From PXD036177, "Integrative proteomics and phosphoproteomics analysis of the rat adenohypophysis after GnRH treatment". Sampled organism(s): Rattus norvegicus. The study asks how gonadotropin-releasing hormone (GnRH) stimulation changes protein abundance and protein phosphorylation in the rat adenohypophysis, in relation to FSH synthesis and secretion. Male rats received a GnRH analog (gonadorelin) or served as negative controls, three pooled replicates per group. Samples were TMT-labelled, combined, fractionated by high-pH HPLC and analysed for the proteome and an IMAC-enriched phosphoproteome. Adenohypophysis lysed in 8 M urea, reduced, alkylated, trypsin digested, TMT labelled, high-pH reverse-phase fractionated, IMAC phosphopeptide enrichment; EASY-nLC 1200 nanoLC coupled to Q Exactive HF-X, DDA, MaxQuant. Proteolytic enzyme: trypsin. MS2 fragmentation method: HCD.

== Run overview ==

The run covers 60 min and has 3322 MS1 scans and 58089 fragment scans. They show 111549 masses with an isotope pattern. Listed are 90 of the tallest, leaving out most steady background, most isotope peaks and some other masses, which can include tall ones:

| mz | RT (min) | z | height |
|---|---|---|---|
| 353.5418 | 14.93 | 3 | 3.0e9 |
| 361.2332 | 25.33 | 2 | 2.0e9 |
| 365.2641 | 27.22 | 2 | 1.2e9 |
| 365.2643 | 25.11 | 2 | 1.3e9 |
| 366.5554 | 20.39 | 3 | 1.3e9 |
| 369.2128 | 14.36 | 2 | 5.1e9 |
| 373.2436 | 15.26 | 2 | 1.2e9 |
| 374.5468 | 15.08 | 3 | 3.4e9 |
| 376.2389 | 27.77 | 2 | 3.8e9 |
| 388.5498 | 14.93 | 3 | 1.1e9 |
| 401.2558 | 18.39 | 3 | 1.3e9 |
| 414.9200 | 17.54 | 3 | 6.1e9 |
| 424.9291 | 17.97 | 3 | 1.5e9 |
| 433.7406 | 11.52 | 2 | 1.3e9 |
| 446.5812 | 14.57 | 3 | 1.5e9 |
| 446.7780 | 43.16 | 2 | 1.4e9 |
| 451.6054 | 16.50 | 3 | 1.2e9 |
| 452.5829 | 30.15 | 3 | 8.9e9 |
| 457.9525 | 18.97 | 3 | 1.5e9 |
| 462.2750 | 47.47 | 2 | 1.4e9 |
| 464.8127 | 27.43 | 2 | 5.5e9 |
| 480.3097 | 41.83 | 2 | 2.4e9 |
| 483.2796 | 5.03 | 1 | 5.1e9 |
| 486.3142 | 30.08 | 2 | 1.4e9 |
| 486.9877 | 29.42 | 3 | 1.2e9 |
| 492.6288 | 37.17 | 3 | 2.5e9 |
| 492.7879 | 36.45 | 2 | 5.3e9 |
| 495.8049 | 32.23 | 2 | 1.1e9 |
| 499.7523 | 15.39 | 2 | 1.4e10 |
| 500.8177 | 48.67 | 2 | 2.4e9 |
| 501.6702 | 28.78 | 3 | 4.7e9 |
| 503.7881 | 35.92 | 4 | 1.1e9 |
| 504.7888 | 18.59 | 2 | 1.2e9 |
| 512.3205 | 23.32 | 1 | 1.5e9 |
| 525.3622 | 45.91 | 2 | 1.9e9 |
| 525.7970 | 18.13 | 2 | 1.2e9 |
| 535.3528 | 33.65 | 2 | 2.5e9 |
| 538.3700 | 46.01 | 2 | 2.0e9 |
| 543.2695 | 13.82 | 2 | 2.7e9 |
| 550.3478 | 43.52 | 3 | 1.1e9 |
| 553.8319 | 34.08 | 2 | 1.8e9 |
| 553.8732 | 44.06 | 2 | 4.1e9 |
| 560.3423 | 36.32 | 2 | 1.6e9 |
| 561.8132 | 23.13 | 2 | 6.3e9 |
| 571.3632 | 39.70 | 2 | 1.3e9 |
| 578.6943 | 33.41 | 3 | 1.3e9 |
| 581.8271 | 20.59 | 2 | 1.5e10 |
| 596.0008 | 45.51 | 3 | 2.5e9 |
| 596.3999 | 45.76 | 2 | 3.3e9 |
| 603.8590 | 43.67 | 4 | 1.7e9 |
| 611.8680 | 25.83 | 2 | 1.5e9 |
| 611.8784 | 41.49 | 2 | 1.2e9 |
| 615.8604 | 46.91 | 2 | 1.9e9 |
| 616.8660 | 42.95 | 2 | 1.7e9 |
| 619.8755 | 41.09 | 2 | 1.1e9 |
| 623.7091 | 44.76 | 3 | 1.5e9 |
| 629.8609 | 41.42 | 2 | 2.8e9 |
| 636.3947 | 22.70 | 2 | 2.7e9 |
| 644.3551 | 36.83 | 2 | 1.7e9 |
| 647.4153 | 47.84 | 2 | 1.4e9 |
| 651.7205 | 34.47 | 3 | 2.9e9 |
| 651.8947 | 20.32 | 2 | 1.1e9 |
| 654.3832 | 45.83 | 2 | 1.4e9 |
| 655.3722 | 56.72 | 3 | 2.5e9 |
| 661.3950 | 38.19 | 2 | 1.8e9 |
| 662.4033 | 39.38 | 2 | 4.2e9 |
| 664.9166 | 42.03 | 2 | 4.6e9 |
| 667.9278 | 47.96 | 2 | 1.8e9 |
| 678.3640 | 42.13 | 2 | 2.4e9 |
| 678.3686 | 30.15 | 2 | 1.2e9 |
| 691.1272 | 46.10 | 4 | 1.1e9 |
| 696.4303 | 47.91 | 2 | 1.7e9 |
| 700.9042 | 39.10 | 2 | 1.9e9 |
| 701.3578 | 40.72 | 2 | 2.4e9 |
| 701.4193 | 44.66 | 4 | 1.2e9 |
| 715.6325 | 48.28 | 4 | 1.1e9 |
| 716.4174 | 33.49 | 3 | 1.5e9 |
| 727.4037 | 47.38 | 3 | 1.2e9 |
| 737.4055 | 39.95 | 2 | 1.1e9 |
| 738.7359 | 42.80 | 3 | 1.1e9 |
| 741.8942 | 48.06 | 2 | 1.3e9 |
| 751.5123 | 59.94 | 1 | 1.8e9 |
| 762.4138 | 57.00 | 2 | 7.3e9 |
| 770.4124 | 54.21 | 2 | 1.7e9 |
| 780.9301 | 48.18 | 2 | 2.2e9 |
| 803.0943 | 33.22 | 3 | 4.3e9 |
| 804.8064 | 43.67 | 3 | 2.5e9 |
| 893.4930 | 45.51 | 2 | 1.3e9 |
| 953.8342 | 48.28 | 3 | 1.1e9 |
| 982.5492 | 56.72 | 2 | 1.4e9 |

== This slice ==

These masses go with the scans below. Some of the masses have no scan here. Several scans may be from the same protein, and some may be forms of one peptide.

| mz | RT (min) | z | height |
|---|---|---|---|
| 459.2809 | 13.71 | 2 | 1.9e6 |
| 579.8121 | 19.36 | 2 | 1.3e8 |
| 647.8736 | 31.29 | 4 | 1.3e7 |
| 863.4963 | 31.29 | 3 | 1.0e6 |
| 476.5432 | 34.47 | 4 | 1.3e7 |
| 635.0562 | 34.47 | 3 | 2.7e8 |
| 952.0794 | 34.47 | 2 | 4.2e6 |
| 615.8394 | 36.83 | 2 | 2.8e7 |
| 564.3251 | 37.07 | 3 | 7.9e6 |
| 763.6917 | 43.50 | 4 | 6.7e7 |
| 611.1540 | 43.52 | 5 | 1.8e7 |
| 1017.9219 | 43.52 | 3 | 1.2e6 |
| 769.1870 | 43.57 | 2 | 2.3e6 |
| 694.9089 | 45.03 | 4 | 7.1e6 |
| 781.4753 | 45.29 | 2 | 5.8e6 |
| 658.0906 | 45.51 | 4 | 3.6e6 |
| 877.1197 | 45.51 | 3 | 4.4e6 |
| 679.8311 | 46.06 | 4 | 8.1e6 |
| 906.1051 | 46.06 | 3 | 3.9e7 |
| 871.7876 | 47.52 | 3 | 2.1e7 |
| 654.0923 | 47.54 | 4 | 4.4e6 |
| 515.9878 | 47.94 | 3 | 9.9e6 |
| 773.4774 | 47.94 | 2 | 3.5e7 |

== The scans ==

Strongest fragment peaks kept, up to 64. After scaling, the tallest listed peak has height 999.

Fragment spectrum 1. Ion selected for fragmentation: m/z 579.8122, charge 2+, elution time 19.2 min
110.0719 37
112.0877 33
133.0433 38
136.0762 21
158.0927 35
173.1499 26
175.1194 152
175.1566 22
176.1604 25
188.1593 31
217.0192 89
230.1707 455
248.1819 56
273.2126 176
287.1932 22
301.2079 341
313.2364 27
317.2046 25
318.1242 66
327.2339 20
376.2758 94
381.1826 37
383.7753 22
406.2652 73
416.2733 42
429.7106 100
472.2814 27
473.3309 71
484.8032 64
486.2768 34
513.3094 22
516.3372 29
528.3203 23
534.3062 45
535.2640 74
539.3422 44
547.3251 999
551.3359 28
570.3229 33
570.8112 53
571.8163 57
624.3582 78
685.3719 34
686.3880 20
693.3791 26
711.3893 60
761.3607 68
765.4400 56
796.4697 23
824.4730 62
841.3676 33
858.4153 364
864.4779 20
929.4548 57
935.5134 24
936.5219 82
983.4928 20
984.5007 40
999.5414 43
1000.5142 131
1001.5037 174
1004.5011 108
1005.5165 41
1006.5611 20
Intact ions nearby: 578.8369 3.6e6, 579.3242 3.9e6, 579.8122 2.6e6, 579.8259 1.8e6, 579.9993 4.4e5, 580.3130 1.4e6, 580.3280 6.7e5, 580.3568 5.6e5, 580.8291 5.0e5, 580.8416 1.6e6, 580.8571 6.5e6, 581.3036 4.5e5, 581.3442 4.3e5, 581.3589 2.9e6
What each peak is: 175.12 y1 +R | 535.26 y4 +SLC(+57.02) | 761.36 y6 +PE | 381.18 y6++ | 858.42 y7 +P | 429.71 y7++ | 301.21 b1 +(+229.16)-A | 624.36 b4 +PPE | 711.39 b5 +S | 824.47 b6 +L | 984.50 b7 +C(+57.02) | 158.09 y1-NH3 | 318.12 y2-NH3 | 693.38 b5-H2O | 273.21 a1 | 570.81 precursor-H2O++ | 112.09 immonium R-NH3 | 133.04 immonium C(cam) | 230.17 cleaved tag
Best match: (+229.16)-APPESLC(+57.02)R (very strong, 99%)
From: N(G),N(G)-dimethylarginine dimethylaminohydrolase 1 (Ddah1, O08557)

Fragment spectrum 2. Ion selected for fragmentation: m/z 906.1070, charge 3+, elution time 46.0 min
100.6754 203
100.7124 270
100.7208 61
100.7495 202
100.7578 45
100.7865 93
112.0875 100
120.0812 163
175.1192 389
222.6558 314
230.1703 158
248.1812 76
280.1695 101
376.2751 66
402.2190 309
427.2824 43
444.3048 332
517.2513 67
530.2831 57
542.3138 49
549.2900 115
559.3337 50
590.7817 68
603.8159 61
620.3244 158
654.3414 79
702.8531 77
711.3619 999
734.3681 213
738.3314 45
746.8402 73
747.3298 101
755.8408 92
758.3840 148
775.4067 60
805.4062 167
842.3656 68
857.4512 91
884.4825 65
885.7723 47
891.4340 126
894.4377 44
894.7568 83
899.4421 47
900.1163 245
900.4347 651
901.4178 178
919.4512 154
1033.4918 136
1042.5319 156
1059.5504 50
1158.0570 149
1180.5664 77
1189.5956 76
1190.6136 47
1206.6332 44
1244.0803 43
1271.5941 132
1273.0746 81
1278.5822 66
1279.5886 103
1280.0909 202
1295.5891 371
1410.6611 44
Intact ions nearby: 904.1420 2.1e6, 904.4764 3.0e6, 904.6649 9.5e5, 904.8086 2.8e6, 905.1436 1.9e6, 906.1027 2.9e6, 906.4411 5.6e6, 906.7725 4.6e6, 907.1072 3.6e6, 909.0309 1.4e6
What each peak is: 175.12 y1 +R | 444.30 y3 +LR | 222.66 y3++ | 559.33 y4 +D | 280.17 y4++ | 775.41 y6 +SE | 1059.55 y9 +GQV | 530.28 y9++ | 1206.63 y10 +F | 603.82 y10++ | 654.34 y11++ +T | 711.36 y12++ +N | 1158.06 y20++ | 402.22 b2 +(+229.16)-GD | 549.29 b3 +F | 620.32 b4 +A | 734.37 b5 +N | 805.41 b6 +A | 919.45 b7 +N | 1033.49 b8 +N | 1180.57 b9 +F | 1295.59 b10 +D | 1271.59 b21++ | 427.28 y3-NH3 | 758.38 y6-NH3 | 857.45 y7-NH3 | 1042.53 y9-NH3 | 1189.60 y10-NH3 | 702.85 y12-NH3++ | 900.43 precursor-NH3+++ | 112.09 immonium R-NH3 | 120.08 immonium F | 230.17 cleaved tag
Best match: (+229.16)-GDFANANNFDNTFGQVSEDLRR (very strong, 99%)
From: Fibrinogen alpha chain (Fga, P06399)

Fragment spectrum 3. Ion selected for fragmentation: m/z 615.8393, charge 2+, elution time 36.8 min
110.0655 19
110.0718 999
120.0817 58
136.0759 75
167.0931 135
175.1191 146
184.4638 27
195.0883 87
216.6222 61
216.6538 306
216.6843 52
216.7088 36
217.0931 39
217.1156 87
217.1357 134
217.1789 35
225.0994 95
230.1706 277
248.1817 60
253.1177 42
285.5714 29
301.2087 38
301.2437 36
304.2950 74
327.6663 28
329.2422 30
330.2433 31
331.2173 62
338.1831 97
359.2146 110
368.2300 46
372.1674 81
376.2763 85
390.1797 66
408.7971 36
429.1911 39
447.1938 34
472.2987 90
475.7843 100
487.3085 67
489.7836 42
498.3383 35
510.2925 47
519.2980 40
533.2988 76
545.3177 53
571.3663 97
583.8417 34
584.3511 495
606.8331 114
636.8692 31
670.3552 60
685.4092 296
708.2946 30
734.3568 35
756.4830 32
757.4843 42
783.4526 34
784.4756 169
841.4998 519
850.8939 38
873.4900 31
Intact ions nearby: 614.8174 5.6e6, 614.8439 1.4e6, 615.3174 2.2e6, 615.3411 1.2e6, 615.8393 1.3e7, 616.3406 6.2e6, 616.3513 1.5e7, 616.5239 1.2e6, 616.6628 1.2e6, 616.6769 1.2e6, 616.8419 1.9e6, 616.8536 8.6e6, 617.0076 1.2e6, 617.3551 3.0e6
What each peak is: 253.12 y2 +SF | 390.18 y3 +H | 447.19 y4 +G | 359.21 b1 +(+229.16)-E | 472.30 b2 +I | 571.37 b3 +V | 685.41 b4 +N | 784.48 b5 +V | 841.50 b6 +G | 489.78 b7++ +H | 533.30 b8++ +S | 372.17 y3-H2O | 429.19 y4-H2O | 331.22 a1 | 756.48 a5 | 606.83 precursor-H2O++ | 167.09 int GH-CO | 195.09 int GH | 225.10 int HS | 110.07 immonium H | 120.08 immonium F | 230.17 cleaved tag
Best match: (+229.16)-EIVNVGHSF (very strong, 99%)
From: Carbonic anhydrase 1 (Ca1, B0BNN3)

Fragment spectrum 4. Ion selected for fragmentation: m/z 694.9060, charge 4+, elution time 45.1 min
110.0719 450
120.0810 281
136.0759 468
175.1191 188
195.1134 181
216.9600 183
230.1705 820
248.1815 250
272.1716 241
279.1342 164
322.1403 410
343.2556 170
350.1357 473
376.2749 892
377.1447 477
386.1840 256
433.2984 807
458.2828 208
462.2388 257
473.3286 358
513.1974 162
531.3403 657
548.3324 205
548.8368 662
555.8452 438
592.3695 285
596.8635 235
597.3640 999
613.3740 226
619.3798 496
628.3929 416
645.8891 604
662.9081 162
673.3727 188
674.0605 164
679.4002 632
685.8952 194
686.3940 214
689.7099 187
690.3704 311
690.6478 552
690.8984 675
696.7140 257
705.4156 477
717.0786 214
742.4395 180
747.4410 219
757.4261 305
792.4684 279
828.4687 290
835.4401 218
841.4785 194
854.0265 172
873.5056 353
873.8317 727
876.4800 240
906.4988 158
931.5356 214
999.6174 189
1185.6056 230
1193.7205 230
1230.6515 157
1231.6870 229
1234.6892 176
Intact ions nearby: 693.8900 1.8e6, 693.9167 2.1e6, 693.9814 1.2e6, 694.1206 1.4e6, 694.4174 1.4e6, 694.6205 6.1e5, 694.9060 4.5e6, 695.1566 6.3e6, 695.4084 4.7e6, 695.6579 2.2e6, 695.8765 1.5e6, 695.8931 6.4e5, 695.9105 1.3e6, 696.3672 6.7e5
What each peak is: 376.27 y1 +K(+229.16) | 531.34 y9+++ | 854.03 y10++ +D | 674.06 y13+++ +ANQ | 717.08 y14+++ +E | 628.39 b4 | 757.43 b5 +E | 828.47 b6 +A | 1185.61 b9 +NQD | 690.65 precursor-NH3++++ | 120.08 immonium F | 230.17 cleaved tag | 690.90 precursor-NH3++++ isotope
Best match: (+229.16)-GLIDEANQDFTNRINK(+229.16)LK(+229.16) (strong, 90%)
From: Fibrinogen alpha chain (Fga, P06399)

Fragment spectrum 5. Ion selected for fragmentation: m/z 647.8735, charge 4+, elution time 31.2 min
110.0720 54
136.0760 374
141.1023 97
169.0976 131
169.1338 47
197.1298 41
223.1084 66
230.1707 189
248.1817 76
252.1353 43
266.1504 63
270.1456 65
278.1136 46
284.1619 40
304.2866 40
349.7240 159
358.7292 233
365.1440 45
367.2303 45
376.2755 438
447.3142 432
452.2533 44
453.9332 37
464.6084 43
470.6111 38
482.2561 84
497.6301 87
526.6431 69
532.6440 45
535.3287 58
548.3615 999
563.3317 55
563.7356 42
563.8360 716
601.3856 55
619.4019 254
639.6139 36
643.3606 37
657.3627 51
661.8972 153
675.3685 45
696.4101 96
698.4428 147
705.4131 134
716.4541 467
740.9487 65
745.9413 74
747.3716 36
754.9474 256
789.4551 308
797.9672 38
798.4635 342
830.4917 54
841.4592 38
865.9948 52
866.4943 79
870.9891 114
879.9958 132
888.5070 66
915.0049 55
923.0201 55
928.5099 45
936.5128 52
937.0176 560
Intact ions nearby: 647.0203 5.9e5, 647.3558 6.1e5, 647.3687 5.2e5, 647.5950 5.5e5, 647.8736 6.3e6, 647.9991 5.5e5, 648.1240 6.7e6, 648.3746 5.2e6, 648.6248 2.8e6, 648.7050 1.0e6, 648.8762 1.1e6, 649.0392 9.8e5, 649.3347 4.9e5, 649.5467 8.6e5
What each peak is: 376.28 y1 +K(+229.16) | 447.31 y2 +A | 548.36 y3 +T | 619.40 y4 +A | 716.45 y5 +P | 358.73 y5++ | 830.49 y6 +N | 367.23 b1 +(+229.16)-H | 482.26 b2 +D | 563.84 b6++ | 661.90 b8++ +PV | 705.41 b9++ +S | 470.61 b9+++ | 754.95 b10++ +V | 798.46 b11++ +S | 532.64 b11+++ | 880.00 b12++ +Y | 937.02 b13++ +N | 657.36 b14+++ +P | 601.39 y4-H2O | 698.44 y5-H2O | 349.72 y5-H2O++ | 696.41 b9-H2O++ | 745.94 b10-H2O++ | 789.46 b11-H2O++ | 870.99 b12-H2O++ | 928.51 b13-NH3++ | 141.10 int PA-CO | 169.10 int PA | 169.13 int PV-CO | 197.13 int PV | 252.14 int PAT-H2O | 266.15 int PVS-H2O | 270.15 int PAT | 278.11 int YN | 284.16 int PVS | 365.14 int SYN | 110.07 immonium H | 136.08 immonium Y | 230.17 cleaved tag
Best match: (+229.16)-HDSSLK(+229.16)PVSVSYNPATAK(+229.16) (very strong, 99%)
From: Carbonic anhydrase 1 (Ca1, B0BNN3)

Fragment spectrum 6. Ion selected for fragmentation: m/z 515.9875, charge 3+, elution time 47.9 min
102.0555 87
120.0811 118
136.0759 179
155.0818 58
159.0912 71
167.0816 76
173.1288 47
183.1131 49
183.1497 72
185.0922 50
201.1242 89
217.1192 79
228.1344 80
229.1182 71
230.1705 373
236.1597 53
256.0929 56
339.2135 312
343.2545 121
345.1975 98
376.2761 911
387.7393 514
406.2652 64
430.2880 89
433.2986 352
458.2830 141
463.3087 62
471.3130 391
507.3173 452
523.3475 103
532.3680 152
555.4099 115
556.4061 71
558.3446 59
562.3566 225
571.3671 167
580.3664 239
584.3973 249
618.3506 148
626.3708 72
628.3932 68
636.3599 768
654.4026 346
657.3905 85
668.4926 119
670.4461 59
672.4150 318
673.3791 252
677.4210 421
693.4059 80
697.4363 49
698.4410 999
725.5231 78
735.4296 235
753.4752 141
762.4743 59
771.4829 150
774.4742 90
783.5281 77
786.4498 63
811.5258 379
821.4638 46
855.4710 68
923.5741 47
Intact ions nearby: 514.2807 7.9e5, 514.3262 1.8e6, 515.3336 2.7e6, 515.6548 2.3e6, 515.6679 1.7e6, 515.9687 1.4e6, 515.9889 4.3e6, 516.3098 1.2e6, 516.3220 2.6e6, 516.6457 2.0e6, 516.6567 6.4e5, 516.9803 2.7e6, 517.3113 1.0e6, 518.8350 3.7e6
What each peak is: 376.28 y1 +K(+229.16) | 507.32 y2 +M | 636.36 y3 +E | 735.43 y4 +V | 343.25 b1 +(+229.16)-L | 471.31 b2 +Q | 584.40 b3 +L | 698.44 b4 +N | 811.53 b5 +I | 618.35 y3-H2O | 556.41 a3 | 670.45 a4 | 783.53 a5 | 201.12 int VE-CO | 228.13 int LN | 229.12 int VE | 102.06 immonium E | 230.17 cleaved tag
Best match: (+229.16)-LQLNIVEMK(+229.16) (very strong, 99%)
From: N(G),N(G)-dimethylarginine dimethylaminohydrolase 1 (Ddah1, O08557)

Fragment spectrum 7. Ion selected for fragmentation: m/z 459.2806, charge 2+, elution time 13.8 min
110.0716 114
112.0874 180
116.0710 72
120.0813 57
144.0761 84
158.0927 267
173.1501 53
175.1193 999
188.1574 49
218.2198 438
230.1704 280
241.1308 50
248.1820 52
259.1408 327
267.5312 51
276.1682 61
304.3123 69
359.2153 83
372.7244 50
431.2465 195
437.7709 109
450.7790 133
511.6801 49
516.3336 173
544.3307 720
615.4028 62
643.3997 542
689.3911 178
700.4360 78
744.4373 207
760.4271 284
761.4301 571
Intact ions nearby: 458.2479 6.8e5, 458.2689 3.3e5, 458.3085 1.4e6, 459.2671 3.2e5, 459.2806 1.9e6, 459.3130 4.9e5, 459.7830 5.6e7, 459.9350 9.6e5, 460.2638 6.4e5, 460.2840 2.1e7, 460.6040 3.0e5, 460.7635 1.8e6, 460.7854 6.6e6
What each peak is: none
Best match: unassigned

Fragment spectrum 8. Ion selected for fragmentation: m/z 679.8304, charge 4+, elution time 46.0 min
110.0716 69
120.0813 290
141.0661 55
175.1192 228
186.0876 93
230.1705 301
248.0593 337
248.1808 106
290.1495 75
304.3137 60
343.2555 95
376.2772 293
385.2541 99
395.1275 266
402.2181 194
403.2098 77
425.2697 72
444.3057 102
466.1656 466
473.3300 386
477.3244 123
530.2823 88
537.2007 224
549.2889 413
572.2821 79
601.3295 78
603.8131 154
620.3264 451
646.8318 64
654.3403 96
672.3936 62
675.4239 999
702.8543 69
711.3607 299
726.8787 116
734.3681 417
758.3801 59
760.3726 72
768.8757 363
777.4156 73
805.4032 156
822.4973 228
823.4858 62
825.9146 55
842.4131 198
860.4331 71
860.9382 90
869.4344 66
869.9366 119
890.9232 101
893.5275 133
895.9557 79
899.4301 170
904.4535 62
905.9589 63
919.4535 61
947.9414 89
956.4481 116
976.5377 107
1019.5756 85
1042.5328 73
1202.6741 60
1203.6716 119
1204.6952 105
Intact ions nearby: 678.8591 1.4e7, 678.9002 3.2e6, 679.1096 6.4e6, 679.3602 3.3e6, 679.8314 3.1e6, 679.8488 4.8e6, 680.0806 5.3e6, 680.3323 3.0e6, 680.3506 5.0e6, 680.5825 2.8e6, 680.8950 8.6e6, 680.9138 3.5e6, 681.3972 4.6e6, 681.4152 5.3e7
Same neutral mass as scan 2, at another charge and at about the same time. The peaks in common include scan 2's b6, b7, y1, y3, y9++, y10++, y11++ and y12++.
What each peak is: 175.12 y1 +R | 444.31 y3 +LR | 530.28 y9++ | 603.81 y10++ +F | 654.34 y11++ +T | 711.36 y12++ +N | 768.88 y13++ +D | 842.41 y14++ +F | 899.43 y15++ +N | 956.45 y16++ +N | 402.22 b2 +(+229.16)-GD | 549.29 b3 +F | 620.33 b4 +A | 734.37 b5 +N | 805.40 b6 +A | 919.45 b7 +N | 758.38 y6-NH3 | 1042.53 y9-NH3 | 702.85 y12-NH3++ | 890.92 y15-NH3++ | 947.94 y16-NH3++ | 777.42 a6 | 186.09 int AN | 120.08 immonium F | 230.17 cleaved tag
Best match: (+229.16)-GDFANANNFDNTFGQVSEDLRR (very strong, 99%)
From: Fibrinogen alpha chain (Fga, P06399)

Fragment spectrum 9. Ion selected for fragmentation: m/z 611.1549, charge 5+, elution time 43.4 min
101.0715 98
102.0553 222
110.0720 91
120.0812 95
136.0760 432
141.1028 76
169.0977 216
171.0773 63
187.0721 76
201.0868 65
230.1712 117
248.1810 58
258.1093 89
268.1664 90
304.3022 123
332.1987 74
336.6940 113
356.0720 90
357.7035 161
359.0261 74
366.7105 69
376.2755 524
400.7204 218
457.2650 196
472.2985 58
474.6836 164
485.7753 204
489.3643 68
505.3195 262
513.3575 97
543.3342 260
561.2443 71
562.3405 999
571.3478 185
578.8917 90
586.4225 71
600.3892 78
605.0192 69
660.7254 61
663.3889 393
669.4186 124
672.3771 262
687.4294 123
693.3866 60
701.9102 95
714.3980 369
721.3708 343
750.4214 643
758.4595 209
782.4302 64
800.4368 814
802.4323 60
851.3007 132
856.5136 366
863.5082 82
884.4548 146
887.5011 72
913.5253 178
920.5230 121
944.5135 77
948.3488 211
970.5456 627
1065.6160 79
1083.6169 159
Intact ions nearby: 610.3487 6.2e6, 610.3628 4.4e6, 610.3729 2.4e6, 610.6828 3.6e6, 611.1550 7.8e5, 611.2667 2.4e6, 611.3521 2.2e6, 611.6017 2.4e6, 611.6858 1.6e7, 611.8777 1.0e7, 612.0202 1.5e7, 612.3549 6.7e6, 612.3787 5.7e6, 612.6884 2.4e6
What each peak is: 376.28 y1 +K(+229.16) | 489.36 y2 +L | 586.42 y3 +P | 701.91 y10++ | 856.51 y13++ +PVL | 571.35 y13+++ | 513.36 b3 +(+229.16)-GLL | 600.39 b4 +S | 687.43 b5 +S | 758.46 b6 +A | 887.50 b7 +E | 944.51 b8 +G | 693.39 y10-NH3++ | 669.42 b5-H2O | 101.07 immonium Q | 102.06 immonium E | 110.07 immonium H | 230.17 cleaved tag
Best match: (+229.16)-GLLSSAEGEPAVPVLSNHRPPQPLK(+229.16) (strong, 90%)
From: Carbonic anhydrase 1 (Ca1, B0BNN3)

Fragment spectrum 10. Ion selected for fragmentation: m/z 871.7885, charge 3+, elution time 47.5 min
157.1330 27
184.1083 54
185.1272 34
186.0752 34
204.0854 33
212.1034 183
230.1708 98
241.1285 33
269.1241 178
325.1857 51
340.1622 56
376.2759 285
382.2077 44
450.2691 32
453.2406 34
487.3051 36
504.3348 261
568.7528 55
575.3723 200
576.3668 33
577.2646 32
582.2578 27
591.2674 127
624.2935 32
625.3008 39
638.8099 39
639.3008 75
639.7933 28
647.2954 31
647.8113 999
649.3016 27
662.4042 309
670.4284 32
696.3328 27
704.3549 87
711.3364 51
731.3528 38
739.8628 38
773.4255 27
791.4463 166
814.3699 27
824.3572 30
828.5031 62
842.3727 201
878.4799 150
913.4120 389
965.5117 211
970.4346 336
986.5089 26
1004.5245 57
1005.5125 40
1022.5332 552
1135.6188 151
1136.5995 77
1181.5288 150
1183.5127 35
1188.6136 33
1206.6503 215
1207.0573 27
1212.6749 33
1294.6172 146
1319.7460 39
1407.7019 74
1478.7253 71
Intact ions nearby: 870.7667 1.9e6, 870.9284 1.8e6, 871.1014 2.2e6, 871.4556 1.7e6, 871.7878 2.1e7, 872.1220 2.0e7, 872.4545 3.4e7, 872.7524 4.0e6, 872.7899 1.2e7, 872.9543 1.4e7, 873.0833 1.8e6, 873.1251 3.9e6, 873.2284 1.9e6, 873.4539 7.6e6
What each peak is: 376.28 y1 +K(+229.16) | 504.33 y2 +Q | 575.37 y3 +A | 662.40 y4 +S | 791.45 y5 +E | 878.48 y6 +S | 965.51 y7 +S | 1022.53 y8 +G | 1135.62 y9 +I | 1206.65 y10 +A | 1319.75 y11 +I | 711.34 b4 | 842.37 b5 +M | 913.41 b6 +A | 970.43 b7 +G | 1181.53 b9 +PN | 1294.62 b10 +L | 1407.70 b11 +I | 1478.73 b12 +A | 487.31 y2-NH3 | 1004.52 y8-H2O | 1005.51 y8-NH3 | 824.36 b5-H2O | 157.13 int IA-CO | 184.11 int PN-CO | 185.13 int IA | 212.10 int PN | 269.12 int GPN | 325.19 int PNL | 340.16 int AGPN | 382.21 int GPNL | 230.17 cleaved tag
Best match: (+229.16)-SFC(+57.02)SMAGPNLIAIGSSESAQK(+229.16) (very strong, 99%)
From: N(G),N(G)-dimethylarginine dimethylaminohydrolase 1 (Ddah1, O08557)

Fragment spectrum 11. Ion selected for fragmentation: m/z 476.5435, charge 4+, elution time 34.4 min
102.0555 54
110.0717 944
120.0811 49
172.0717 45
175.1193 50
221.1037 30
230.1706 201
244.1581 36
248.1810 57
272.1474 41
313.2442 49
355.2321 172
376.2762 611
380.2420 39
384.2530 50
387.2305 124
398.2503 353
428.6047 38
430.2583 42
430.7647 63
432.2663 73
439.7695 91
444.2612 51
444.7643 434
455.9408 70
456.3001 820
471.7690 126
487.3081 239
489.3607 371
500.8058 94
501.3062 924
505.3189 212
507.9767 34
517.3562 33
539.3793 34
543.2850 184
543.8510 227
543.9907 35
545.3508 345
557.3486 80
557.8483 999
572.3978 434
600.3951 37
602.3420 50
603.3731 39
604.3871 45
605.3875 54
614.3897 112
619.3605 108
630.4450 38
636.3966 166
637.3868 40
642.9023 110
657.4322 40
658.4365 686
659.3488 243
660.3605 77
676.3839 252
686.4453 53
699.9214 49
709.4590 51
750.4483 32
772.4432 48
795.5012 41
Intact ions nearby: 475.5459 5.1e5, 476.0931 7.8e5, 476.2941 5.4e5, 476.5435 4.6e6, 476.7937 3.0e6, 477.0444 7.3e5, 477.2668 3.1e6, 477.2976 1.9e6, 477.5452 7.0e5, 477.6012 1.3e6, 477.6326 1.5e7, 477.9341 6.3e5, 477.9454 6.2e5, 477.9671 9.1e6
What each peak is: 376.28 y1 +K(+229.16) | 505.32 y2 +E | 619.36 y3 +N | 676.38 y4 +G | 380.24 b3++ +(+229.16)-GDK(+229.16) | 444.76 b4++ +E | 501.31 b5++ +L | 557.85 b6++ +L | 614.39 b7++ +I | 642.90 b8++ +G | 699.92 b9++ +N | 487.31 y2-H2O | 244.16 y2-H2O++ | 772.44 y5-NH3 | 605.39 b7-H2O++ | 600.40 int K(+229.16)EL | 102.06 immonium E | 230.17 cleaved tag
Best match: (+229.16)-GDK(+229.16)ELLIGNEK(+229.16) (very strong, 99%)
From: Fibrinogen alpha chain (Fga, P06399)

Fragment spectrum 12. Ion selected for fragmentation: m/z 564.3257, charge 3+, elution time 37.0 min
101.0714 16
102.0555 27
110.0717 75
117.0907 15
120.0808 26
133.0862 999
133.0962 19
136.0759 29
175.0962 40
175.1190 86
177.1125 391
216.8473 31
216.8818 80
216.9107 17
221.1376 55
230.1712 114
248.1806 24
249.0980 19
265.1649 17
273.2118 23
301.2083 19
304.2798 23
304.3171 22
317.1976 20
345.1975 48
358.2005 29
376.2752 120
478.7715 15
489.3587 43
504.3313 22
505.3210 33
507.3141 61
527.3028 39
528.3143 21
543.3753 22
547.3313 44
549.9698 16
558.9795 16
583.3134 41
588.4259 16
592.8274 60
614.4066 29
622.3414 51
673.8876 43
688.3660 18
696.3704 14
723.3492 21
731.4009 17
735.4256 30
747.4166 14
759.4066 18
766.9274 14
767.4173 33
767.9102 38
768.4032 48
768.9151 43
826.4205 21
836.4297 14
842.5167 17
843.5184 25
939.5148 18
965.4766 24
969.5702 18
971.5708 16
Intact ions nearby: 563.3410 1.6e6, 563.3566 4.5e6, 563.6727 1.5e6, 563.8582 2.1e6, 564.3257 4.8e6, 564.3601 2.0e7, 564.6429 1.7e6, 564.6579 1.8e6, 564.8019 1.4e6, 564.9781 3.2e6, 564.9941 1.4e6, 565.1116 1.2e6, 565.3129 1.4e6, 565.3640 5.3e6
What each peak is: 376.28 y1 +K(+229.16) | 507.31 y2 +M | 622.34 y3 +D | 735.43 y4 +I | 673.89 y9++ | 345.20 b1 +(+229.16)-D | 358.20 b4++ +VRD | 478.77 b6++ +QL | 592.83 b8++ +ID | 826.42 b5-NH3 | 939.51 b6-NH3 | 317.20 a1 | 101.07 immonium Q | 230.17 cleaved tag
Best match: (+229.16)-DVRDQLIDMK(+229.16) (very strong, 99%)
From: Fibrinogen alpha chain (Fga, P06399)

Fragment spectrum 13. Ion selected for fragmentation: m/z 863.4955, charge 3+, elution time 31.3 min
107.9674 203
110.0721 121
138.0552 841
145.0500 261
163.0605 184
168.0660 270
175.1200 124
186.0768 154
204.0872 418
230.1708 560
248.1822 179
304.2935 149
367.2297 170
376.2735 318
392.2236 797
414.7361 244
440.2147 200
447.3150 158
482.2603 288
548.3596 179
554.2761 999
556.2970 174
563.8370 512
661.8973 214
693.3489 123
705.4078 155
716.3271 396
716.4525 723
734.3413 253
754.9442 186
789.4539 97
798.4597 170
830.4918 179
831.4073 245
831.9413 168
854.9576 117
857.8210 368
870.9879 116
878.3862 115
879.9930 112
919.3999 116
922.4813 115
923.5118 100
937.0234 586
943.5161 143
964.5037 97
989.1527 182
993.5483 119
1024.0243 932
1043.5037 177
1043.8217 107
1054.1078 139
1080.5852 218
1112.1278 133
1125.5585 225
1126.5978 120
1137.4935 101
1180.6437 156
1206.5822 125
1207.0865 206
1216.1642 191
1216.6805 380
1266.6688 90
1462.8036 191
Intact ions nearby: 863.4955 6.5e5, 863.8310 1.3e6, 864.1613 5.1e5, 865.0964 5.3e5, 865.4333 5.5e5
The same neutral mass as scan 5, at another charge and at about the same time. The peaks in common include scan 5's b11++, b12++, b13++, y1, y2, y3, y5 and y6.
What each peak is: 376.27 y1 +K(+229.16) | 447.32 y2 +A | 548.36 y3 +T | 716.45 y5 +PA | 830.49 y6 +N | 993.55 y7 +Y | 1080.59 y8 +S | 1266.67 y10 +SV | 1462.80 y12 +PV | 1054.11 y16++ | 367.23 b1 +(+229.16)-H | 482.26 b2 +D | 563.84 b6++ | 661.90 b8++ +PV | 705.41 b9++ +S | 754.94 b10++ +V | 798.46 b11++ +S | 879.99 b12++ +Y | 937.02 b13++ +N | 789.45 b11-H2O++ | 870.99 b12-H2O++ | 857.82 precursor-NH3+++ | 110.07 immonium H | 230.17 cleaved tag
Best match: (+229.16)-HDSSLK(+229.16)PVSVSYNPATAK(+229.16) (very strong, 99%)
From: Carbonic anhydrase 1 (Ca1, B0BNN3)

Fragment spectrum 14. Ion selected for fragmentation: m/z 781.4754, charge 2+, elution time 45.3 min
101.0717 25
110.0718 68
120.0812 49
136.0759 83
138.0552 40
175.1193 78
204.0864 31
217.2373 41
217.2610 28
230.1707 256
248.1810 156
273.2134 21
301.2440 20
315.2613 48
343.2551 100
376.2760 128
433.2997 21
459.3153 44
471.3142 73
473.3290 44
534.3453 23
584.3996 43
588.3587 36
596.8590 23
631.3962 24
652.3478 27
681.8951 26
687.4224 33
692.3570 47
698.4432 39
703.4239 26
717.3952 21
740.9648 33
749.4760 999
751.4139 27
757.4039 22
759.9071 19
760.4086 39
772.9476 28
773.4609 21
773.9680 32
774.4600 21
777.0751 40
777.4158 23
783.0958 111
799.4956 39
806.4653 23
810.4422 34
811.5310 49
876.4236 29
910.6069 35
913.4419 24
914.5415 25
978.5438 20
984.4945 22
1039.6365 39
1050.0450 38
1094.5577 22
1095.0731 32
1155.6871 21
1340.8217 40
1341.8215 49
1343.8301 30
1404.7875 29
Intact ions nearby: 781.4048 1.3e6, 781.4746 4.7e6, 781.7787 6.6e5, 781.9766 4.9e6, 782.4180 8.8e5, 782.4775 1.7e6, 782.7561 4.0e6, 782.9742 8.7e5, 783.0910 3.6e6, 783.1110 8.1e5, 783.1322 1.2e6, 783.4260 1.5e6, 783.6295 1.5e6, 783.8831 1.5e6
Relative to scan 6, this peptide measures about 16.00 Da heavier. The peaks in common include scan 6's b1, b2, b3, b4, b5 and y1. Shifted by that mass: scan 6's y3 to 652.35, y4 to 751.41.
What each peak is: 376.28 y1 +K(+229.16) | 652.35 y3 +EM(+15.99) | 751.41 y4 +V | 978.54 y6 +NI | 343.26 b1 +(+229.16)-L | 471.31 b2 +Q | 584.40 b3 +L | 698.44 b4 +N | 811.53 b5 +I | 910.61 b6 +V | 1039.64 b7 +E | 459.32 y2-CH4SO | 588.36 y3-CH4SO | 687.42 y4-CH4SO | 315.26 a1 | 749.48 precursor-CH4SO++ | 101.07 immonium Q | 230.17 cleaved tag
Best match: (+229.16)-LQLNIVEM(+15.99)K(+229.16) (very strong, 99%)
From: N(G),N(G)-dimethylarginine dimethylaminohydrolase 1 (Ddah1, O08557)

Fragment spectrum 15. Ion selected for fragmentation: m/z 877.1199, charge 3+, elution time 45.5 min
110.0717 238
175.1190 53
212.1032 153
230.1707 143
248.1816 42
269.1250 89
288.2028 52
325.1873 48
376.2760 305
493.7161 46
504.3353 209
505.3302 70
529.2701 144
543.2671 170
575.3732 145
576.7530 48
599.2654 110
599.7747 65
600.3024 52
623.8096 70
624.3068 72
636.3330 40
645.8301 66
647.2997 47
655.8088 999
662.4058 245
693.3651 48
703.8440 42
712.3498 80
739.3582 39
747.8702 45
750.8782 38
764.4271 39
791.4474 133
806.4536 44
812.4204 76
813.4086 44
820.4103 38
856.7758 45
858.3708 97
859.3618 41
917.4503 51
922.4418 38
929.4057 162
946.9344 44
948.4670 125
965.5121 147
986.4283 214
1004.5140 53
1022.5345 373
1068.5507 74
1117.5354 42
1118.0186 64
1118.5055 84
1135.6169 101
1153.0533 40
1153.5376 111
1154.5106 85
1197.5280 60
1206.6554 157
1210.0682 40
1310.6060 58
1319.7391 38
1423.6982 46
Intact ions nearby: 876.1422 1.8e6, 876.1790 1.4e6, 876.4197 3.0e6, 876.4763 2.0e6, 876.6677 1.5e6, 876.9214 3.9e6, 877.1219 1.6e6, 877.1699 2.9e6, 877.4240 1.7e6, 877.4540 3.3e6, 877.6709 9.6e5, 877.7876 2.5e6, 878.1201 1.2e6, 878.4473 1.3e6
Compared with scan 10, the neutral mass is about 15.99 Da heavier. Shared peaks include scan 10's y3, y4, y5, y7, y8, y9, y10 and y11. Shifted by that mass: that scan's b5 to 858.37, b6 to 929.41, b7 to 986.43, b9 to 1197.53, b10 to 1310.61.
What each peak is: 376.28 y1 +K(+229.16) | 504.34 y2 +Q | 575.37 y3 +A | 662.41 y4 +S | 791.45 y5 +E | 965.51 y7 +SS | 1022.53 y8 +G | 1135.62 y9 +I | 1206.66 y10 +A | 1319.74 y11 +I | 624.31 b3 +(+229.16)-SFC(+57.02) | 858.37 b5 +SM(+15.99) | 929.41 b6 +A | 986.43 b7 +G | 1197.53 b9 +PN | 1310.61 b10 +L | 1423.70 b11 +I | 1004.51 y8-H2O | 212.10 int PN | 269.13 int GPN | 325.19 int PNL | 230.17 cleaved tag
Best match: (+229.16)-SFC(+57.02)SM(+15.99)AGPNLIAIGSSESAQK(+229.16) (very strong, 99%)
From: N(G),N(G)-dimethylarginine dimethylaminohydrolase 1 (Ddah1, O08557)

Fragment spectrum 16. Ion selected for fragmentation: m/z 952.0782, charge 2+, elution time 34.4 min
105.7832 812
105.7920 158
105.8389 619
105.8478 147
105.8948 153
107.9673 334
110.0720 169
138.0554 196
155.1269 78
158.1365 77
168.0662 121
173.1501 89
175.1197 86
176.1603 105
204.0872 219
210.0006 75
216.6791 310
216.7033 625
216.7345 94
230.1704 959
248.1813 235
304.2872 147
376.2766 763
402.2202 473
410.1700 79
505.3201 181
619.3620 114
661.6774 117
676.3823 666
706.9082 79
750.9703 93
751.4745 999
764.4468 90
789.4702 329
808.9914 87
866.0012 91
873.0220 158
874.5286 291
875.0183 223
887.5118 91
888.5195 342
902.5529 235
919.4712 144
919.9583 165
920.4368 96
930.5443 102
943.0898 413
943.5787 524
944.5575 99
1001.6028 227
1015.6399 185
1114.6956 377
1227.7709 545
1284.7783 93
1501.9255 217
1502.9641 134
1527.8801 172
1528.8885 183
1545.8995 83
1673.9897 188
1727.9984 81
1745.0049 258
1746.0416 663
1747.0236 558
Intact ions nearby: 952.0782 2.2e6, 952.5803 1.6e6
The same neutral mass as scan 11, at another charge and at about the same time. The peaks in common include scan 11's y1, y2, y3 and y4.
What each peak is: 376.28 y1 +K(+229.16) | 505.32 y2 +E | 619.36 y3 +N | 676.38 y4 +G | 789.47 y5 +I | 902.55 y6 +L | 1015.64 y7 +L | 1501.93 y9 +K(+229.16)E | 751.47 y9++ | 808.99 y10++ +D | 402.22 b2 +(+229.16)-GD | 888.52 b4 +K(+229.16)E | 1001.60 b5 +L | 1114.70 b6 +L | 1227.77 b7 +I | 1284.78 b8 +G | 1527.88 b10 +NE | 764.45 b10++ | 943.58 precursor-NH3++ | 230.17 cleaved tag | 1528.89 b10 isotope
Best match: (+229.16)-GDK(+229.16)ELLIGNEK(+229.16) (very strong, 99%)
From: Fibrinogen alpha chain (Fga, P06399)

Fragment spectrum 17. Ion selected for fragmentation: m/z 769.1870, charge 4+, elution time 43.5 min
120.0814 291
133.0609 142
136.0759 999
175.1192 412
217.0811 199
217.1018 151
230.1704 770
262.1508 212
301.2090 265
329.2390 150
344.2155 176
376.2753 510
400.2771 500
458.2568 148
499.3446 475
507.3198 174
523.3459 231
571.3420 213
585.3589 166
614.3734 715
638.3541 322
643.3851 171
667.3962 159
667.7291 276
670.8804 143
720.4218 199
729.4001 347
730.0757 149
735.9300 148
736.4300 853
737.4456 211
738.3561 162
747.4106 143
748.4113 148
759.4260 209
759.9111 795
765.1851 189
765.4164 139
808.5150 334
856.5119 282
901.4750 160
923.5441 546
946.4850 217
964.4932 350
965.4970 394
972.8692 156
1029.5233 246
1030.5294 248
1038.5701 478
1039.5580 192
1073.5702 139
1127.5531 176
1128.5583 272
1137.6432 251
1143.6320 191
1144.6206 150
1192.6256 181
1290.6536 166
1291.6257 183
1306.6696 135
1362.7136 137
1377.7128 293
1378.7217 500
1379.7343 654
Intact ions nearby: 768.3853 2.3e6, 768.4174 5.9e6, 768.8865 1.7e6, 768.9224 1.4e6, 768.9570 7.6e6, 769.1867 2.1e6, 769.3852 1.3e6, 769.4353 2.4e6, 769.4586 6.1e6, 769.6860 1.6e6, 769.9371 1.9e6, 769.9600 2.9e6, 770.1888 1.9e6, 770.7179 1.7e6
What each peak is: none
Best match: unassigned

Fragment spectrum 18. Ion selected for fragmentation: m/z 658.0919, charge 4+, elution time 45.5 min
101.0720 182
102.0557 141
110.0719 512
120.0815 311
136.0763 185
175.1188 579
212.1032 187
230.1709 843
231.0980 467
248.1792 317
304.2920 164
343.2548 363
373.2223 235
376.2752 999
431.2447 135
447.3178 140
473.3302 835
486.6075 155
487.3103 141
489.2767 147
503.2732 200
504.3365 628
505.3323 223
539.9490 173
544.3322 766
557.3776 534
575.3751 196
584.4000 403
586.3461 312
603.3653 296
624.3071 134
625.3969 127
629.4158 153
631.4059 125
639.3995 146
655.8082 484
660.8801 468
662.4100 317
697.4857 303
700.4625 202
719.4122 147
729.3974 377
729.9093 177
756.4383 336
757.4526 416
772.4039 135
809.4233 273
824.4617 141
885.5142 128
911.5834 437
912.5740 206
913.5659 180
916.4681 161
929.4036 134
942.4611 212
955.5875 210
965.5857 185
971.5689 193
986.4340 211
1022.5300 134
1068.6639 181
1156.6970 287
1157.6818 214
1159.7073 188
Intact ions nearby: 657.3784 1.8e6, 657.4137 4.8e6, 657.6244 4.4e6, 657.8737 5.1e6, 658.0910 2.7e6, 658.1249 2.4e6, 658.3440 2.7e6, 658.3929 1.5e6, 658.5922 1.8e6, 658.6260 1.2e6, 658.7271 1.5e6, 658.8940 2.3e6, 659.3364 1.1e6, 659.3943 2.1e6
The same neutral mass as scan 15, at another charge and at about the same time. Shared peaks include scan 15's b3, b6, b7, y1, y2, y3, y4 and y8.
What each peak is: 376.28 y1 +K(+229.16) | 504.34 y2 +Q | 575.38 y3 +A | 662.41 y4 +S | 1022.53 y8 | 624.31 b3 +(+229.16)-SFC(+57.02) | 929.40 b6 +SM(+15.99)A | 986.43 b7 +G | 487.31 y2-NH3 | 101.07 immonium Q | 102.06 immonium E | 120.08 immonium F | 230.17 cleaved tag
Best match: (+229.16)-SFC(+57.02)SM(+15.99)AGPNLIAIGSSESAQK(+229.16) (strong, 90%)
From: N(G),N(G)-dimethylarginine dimethylaminohydrolase 1 (Ddah1, O08557)

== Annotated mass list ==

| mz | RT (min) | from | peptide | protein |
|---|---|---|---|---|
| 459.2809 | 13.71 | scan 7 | unknown | - |
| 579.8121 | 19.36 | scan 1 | (+229.16)-APPESLC(+57.02)R | Ddah1 |
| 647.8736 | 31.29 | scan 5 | (+229.16)-HDSSLK(+229.16)PVSVSYNPATAK(+229.16) | Ca1 |
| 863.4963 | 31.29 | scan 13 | (+229.16)-HDSSLK(+229.16)PVSVSYNPATAK(+229.16) | Ca1 |
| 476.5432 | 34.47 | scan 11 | (+229.16)-GDK(+229.16)ELLIGNEK(+229.16) | Fga |
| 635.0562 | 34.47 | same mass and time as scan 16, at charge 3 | (+229.16)-GDK(+229.16)ELLIGNEK(+229.16) | Fga |
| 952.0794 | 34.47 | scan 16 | (+229.16)-GDK(+229.16)ELLIGNEK(+229.16) | Fga |
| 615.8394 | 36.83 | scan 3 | (+229.16)-EIVNVGHSF | Ca1 |
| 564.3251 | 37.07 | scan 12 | (+229.16)-DVRDQLIDMK(+229.16) | Fga |
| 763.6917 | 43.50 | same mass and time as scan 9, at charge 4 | (+229.16)-GLLSSAEGEPAVPVLSNHRPPQPLK(+229.16) | Ca1 |
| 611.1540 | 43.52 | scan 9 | (+229.16)-GLLSSAEGEPAVPVLSNHRPPQPLK(+229.16) | Ca1 |
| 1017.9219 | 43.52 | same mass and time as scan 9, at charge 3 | (+229.16)-GLLSSAEGEPAVPVLSNHRPPQPLK(+229.16) | Ca1 |
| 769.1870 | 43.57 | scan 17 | unknown | - |
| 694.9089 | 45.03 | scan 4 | (+229.16)-GLIDEANQDFTNRINK(+229.16)LK(+229.16) | Fga |
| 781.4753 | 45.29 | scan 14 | (+229.16)-LQLNIVEM(+15.99)K(+229.16) | Ddah1 |
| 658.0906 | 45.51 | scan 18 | (+229.16)-SFC(+57.02)SM(+15.99)AGPNLIAIGSSESAQK(+229.16) | Ddah1 |
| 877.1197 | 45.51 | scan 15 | (+229.16)-SFC(+57.02)SM(+15.99)AGPNLIAIGSSESAQK(+229.16) | Ddah1 |
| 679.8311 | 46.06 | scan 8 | (+229.16)-GDFANANNFDNTFGQVSEDLRR | Fga |
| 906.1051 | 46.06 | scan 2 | (+229.16)-GDFANANNFDNTFGQVSEDLRR | Fga |
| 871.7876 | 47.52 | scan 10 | (+229.16)-SFC(+57.02)SMAGPNLIAIGSSESAQK(+229.16) | Ddah1 |
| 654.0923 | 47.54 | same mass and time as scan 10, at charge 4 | (+229.16)-SFC(+57.02)SMAGPNLIAIGSSESAQK(+229.16) | Ddah1 |
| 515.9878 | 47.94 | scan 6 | (+229.16)-LQLNIVEMK(+229.16) | Ddah1 |
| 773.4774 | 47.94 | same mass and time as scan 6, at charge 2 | (+229.16)-LQLNIVEMK(+229.16) | Ddah1 |

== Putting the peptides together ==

- Scans 1, 6, 10, 14, 15 and 18: 3 peptides of N(G),N(G)-dimethylarginine dimethylaminohydrolase 1 (Ddah1, O08557). These scans cover residues 20-27, 112-120 and 176-196 of its 285 residues.
- Scans 2, 4, 8, 11, 12 and 16: 4 peptides of Fibrinogen alpha chain (Fga, P06399). These scans cover residues 73-90, 116-137, 159-168 and 381-391 of its 782 residues.
- Scans 3, 5, 9 and 13: 3 peptides of Carbonic anhydrase 1 (Ca1, B0BNN3). These scans cover residues 41-67 and 229-253 of its 261 residues.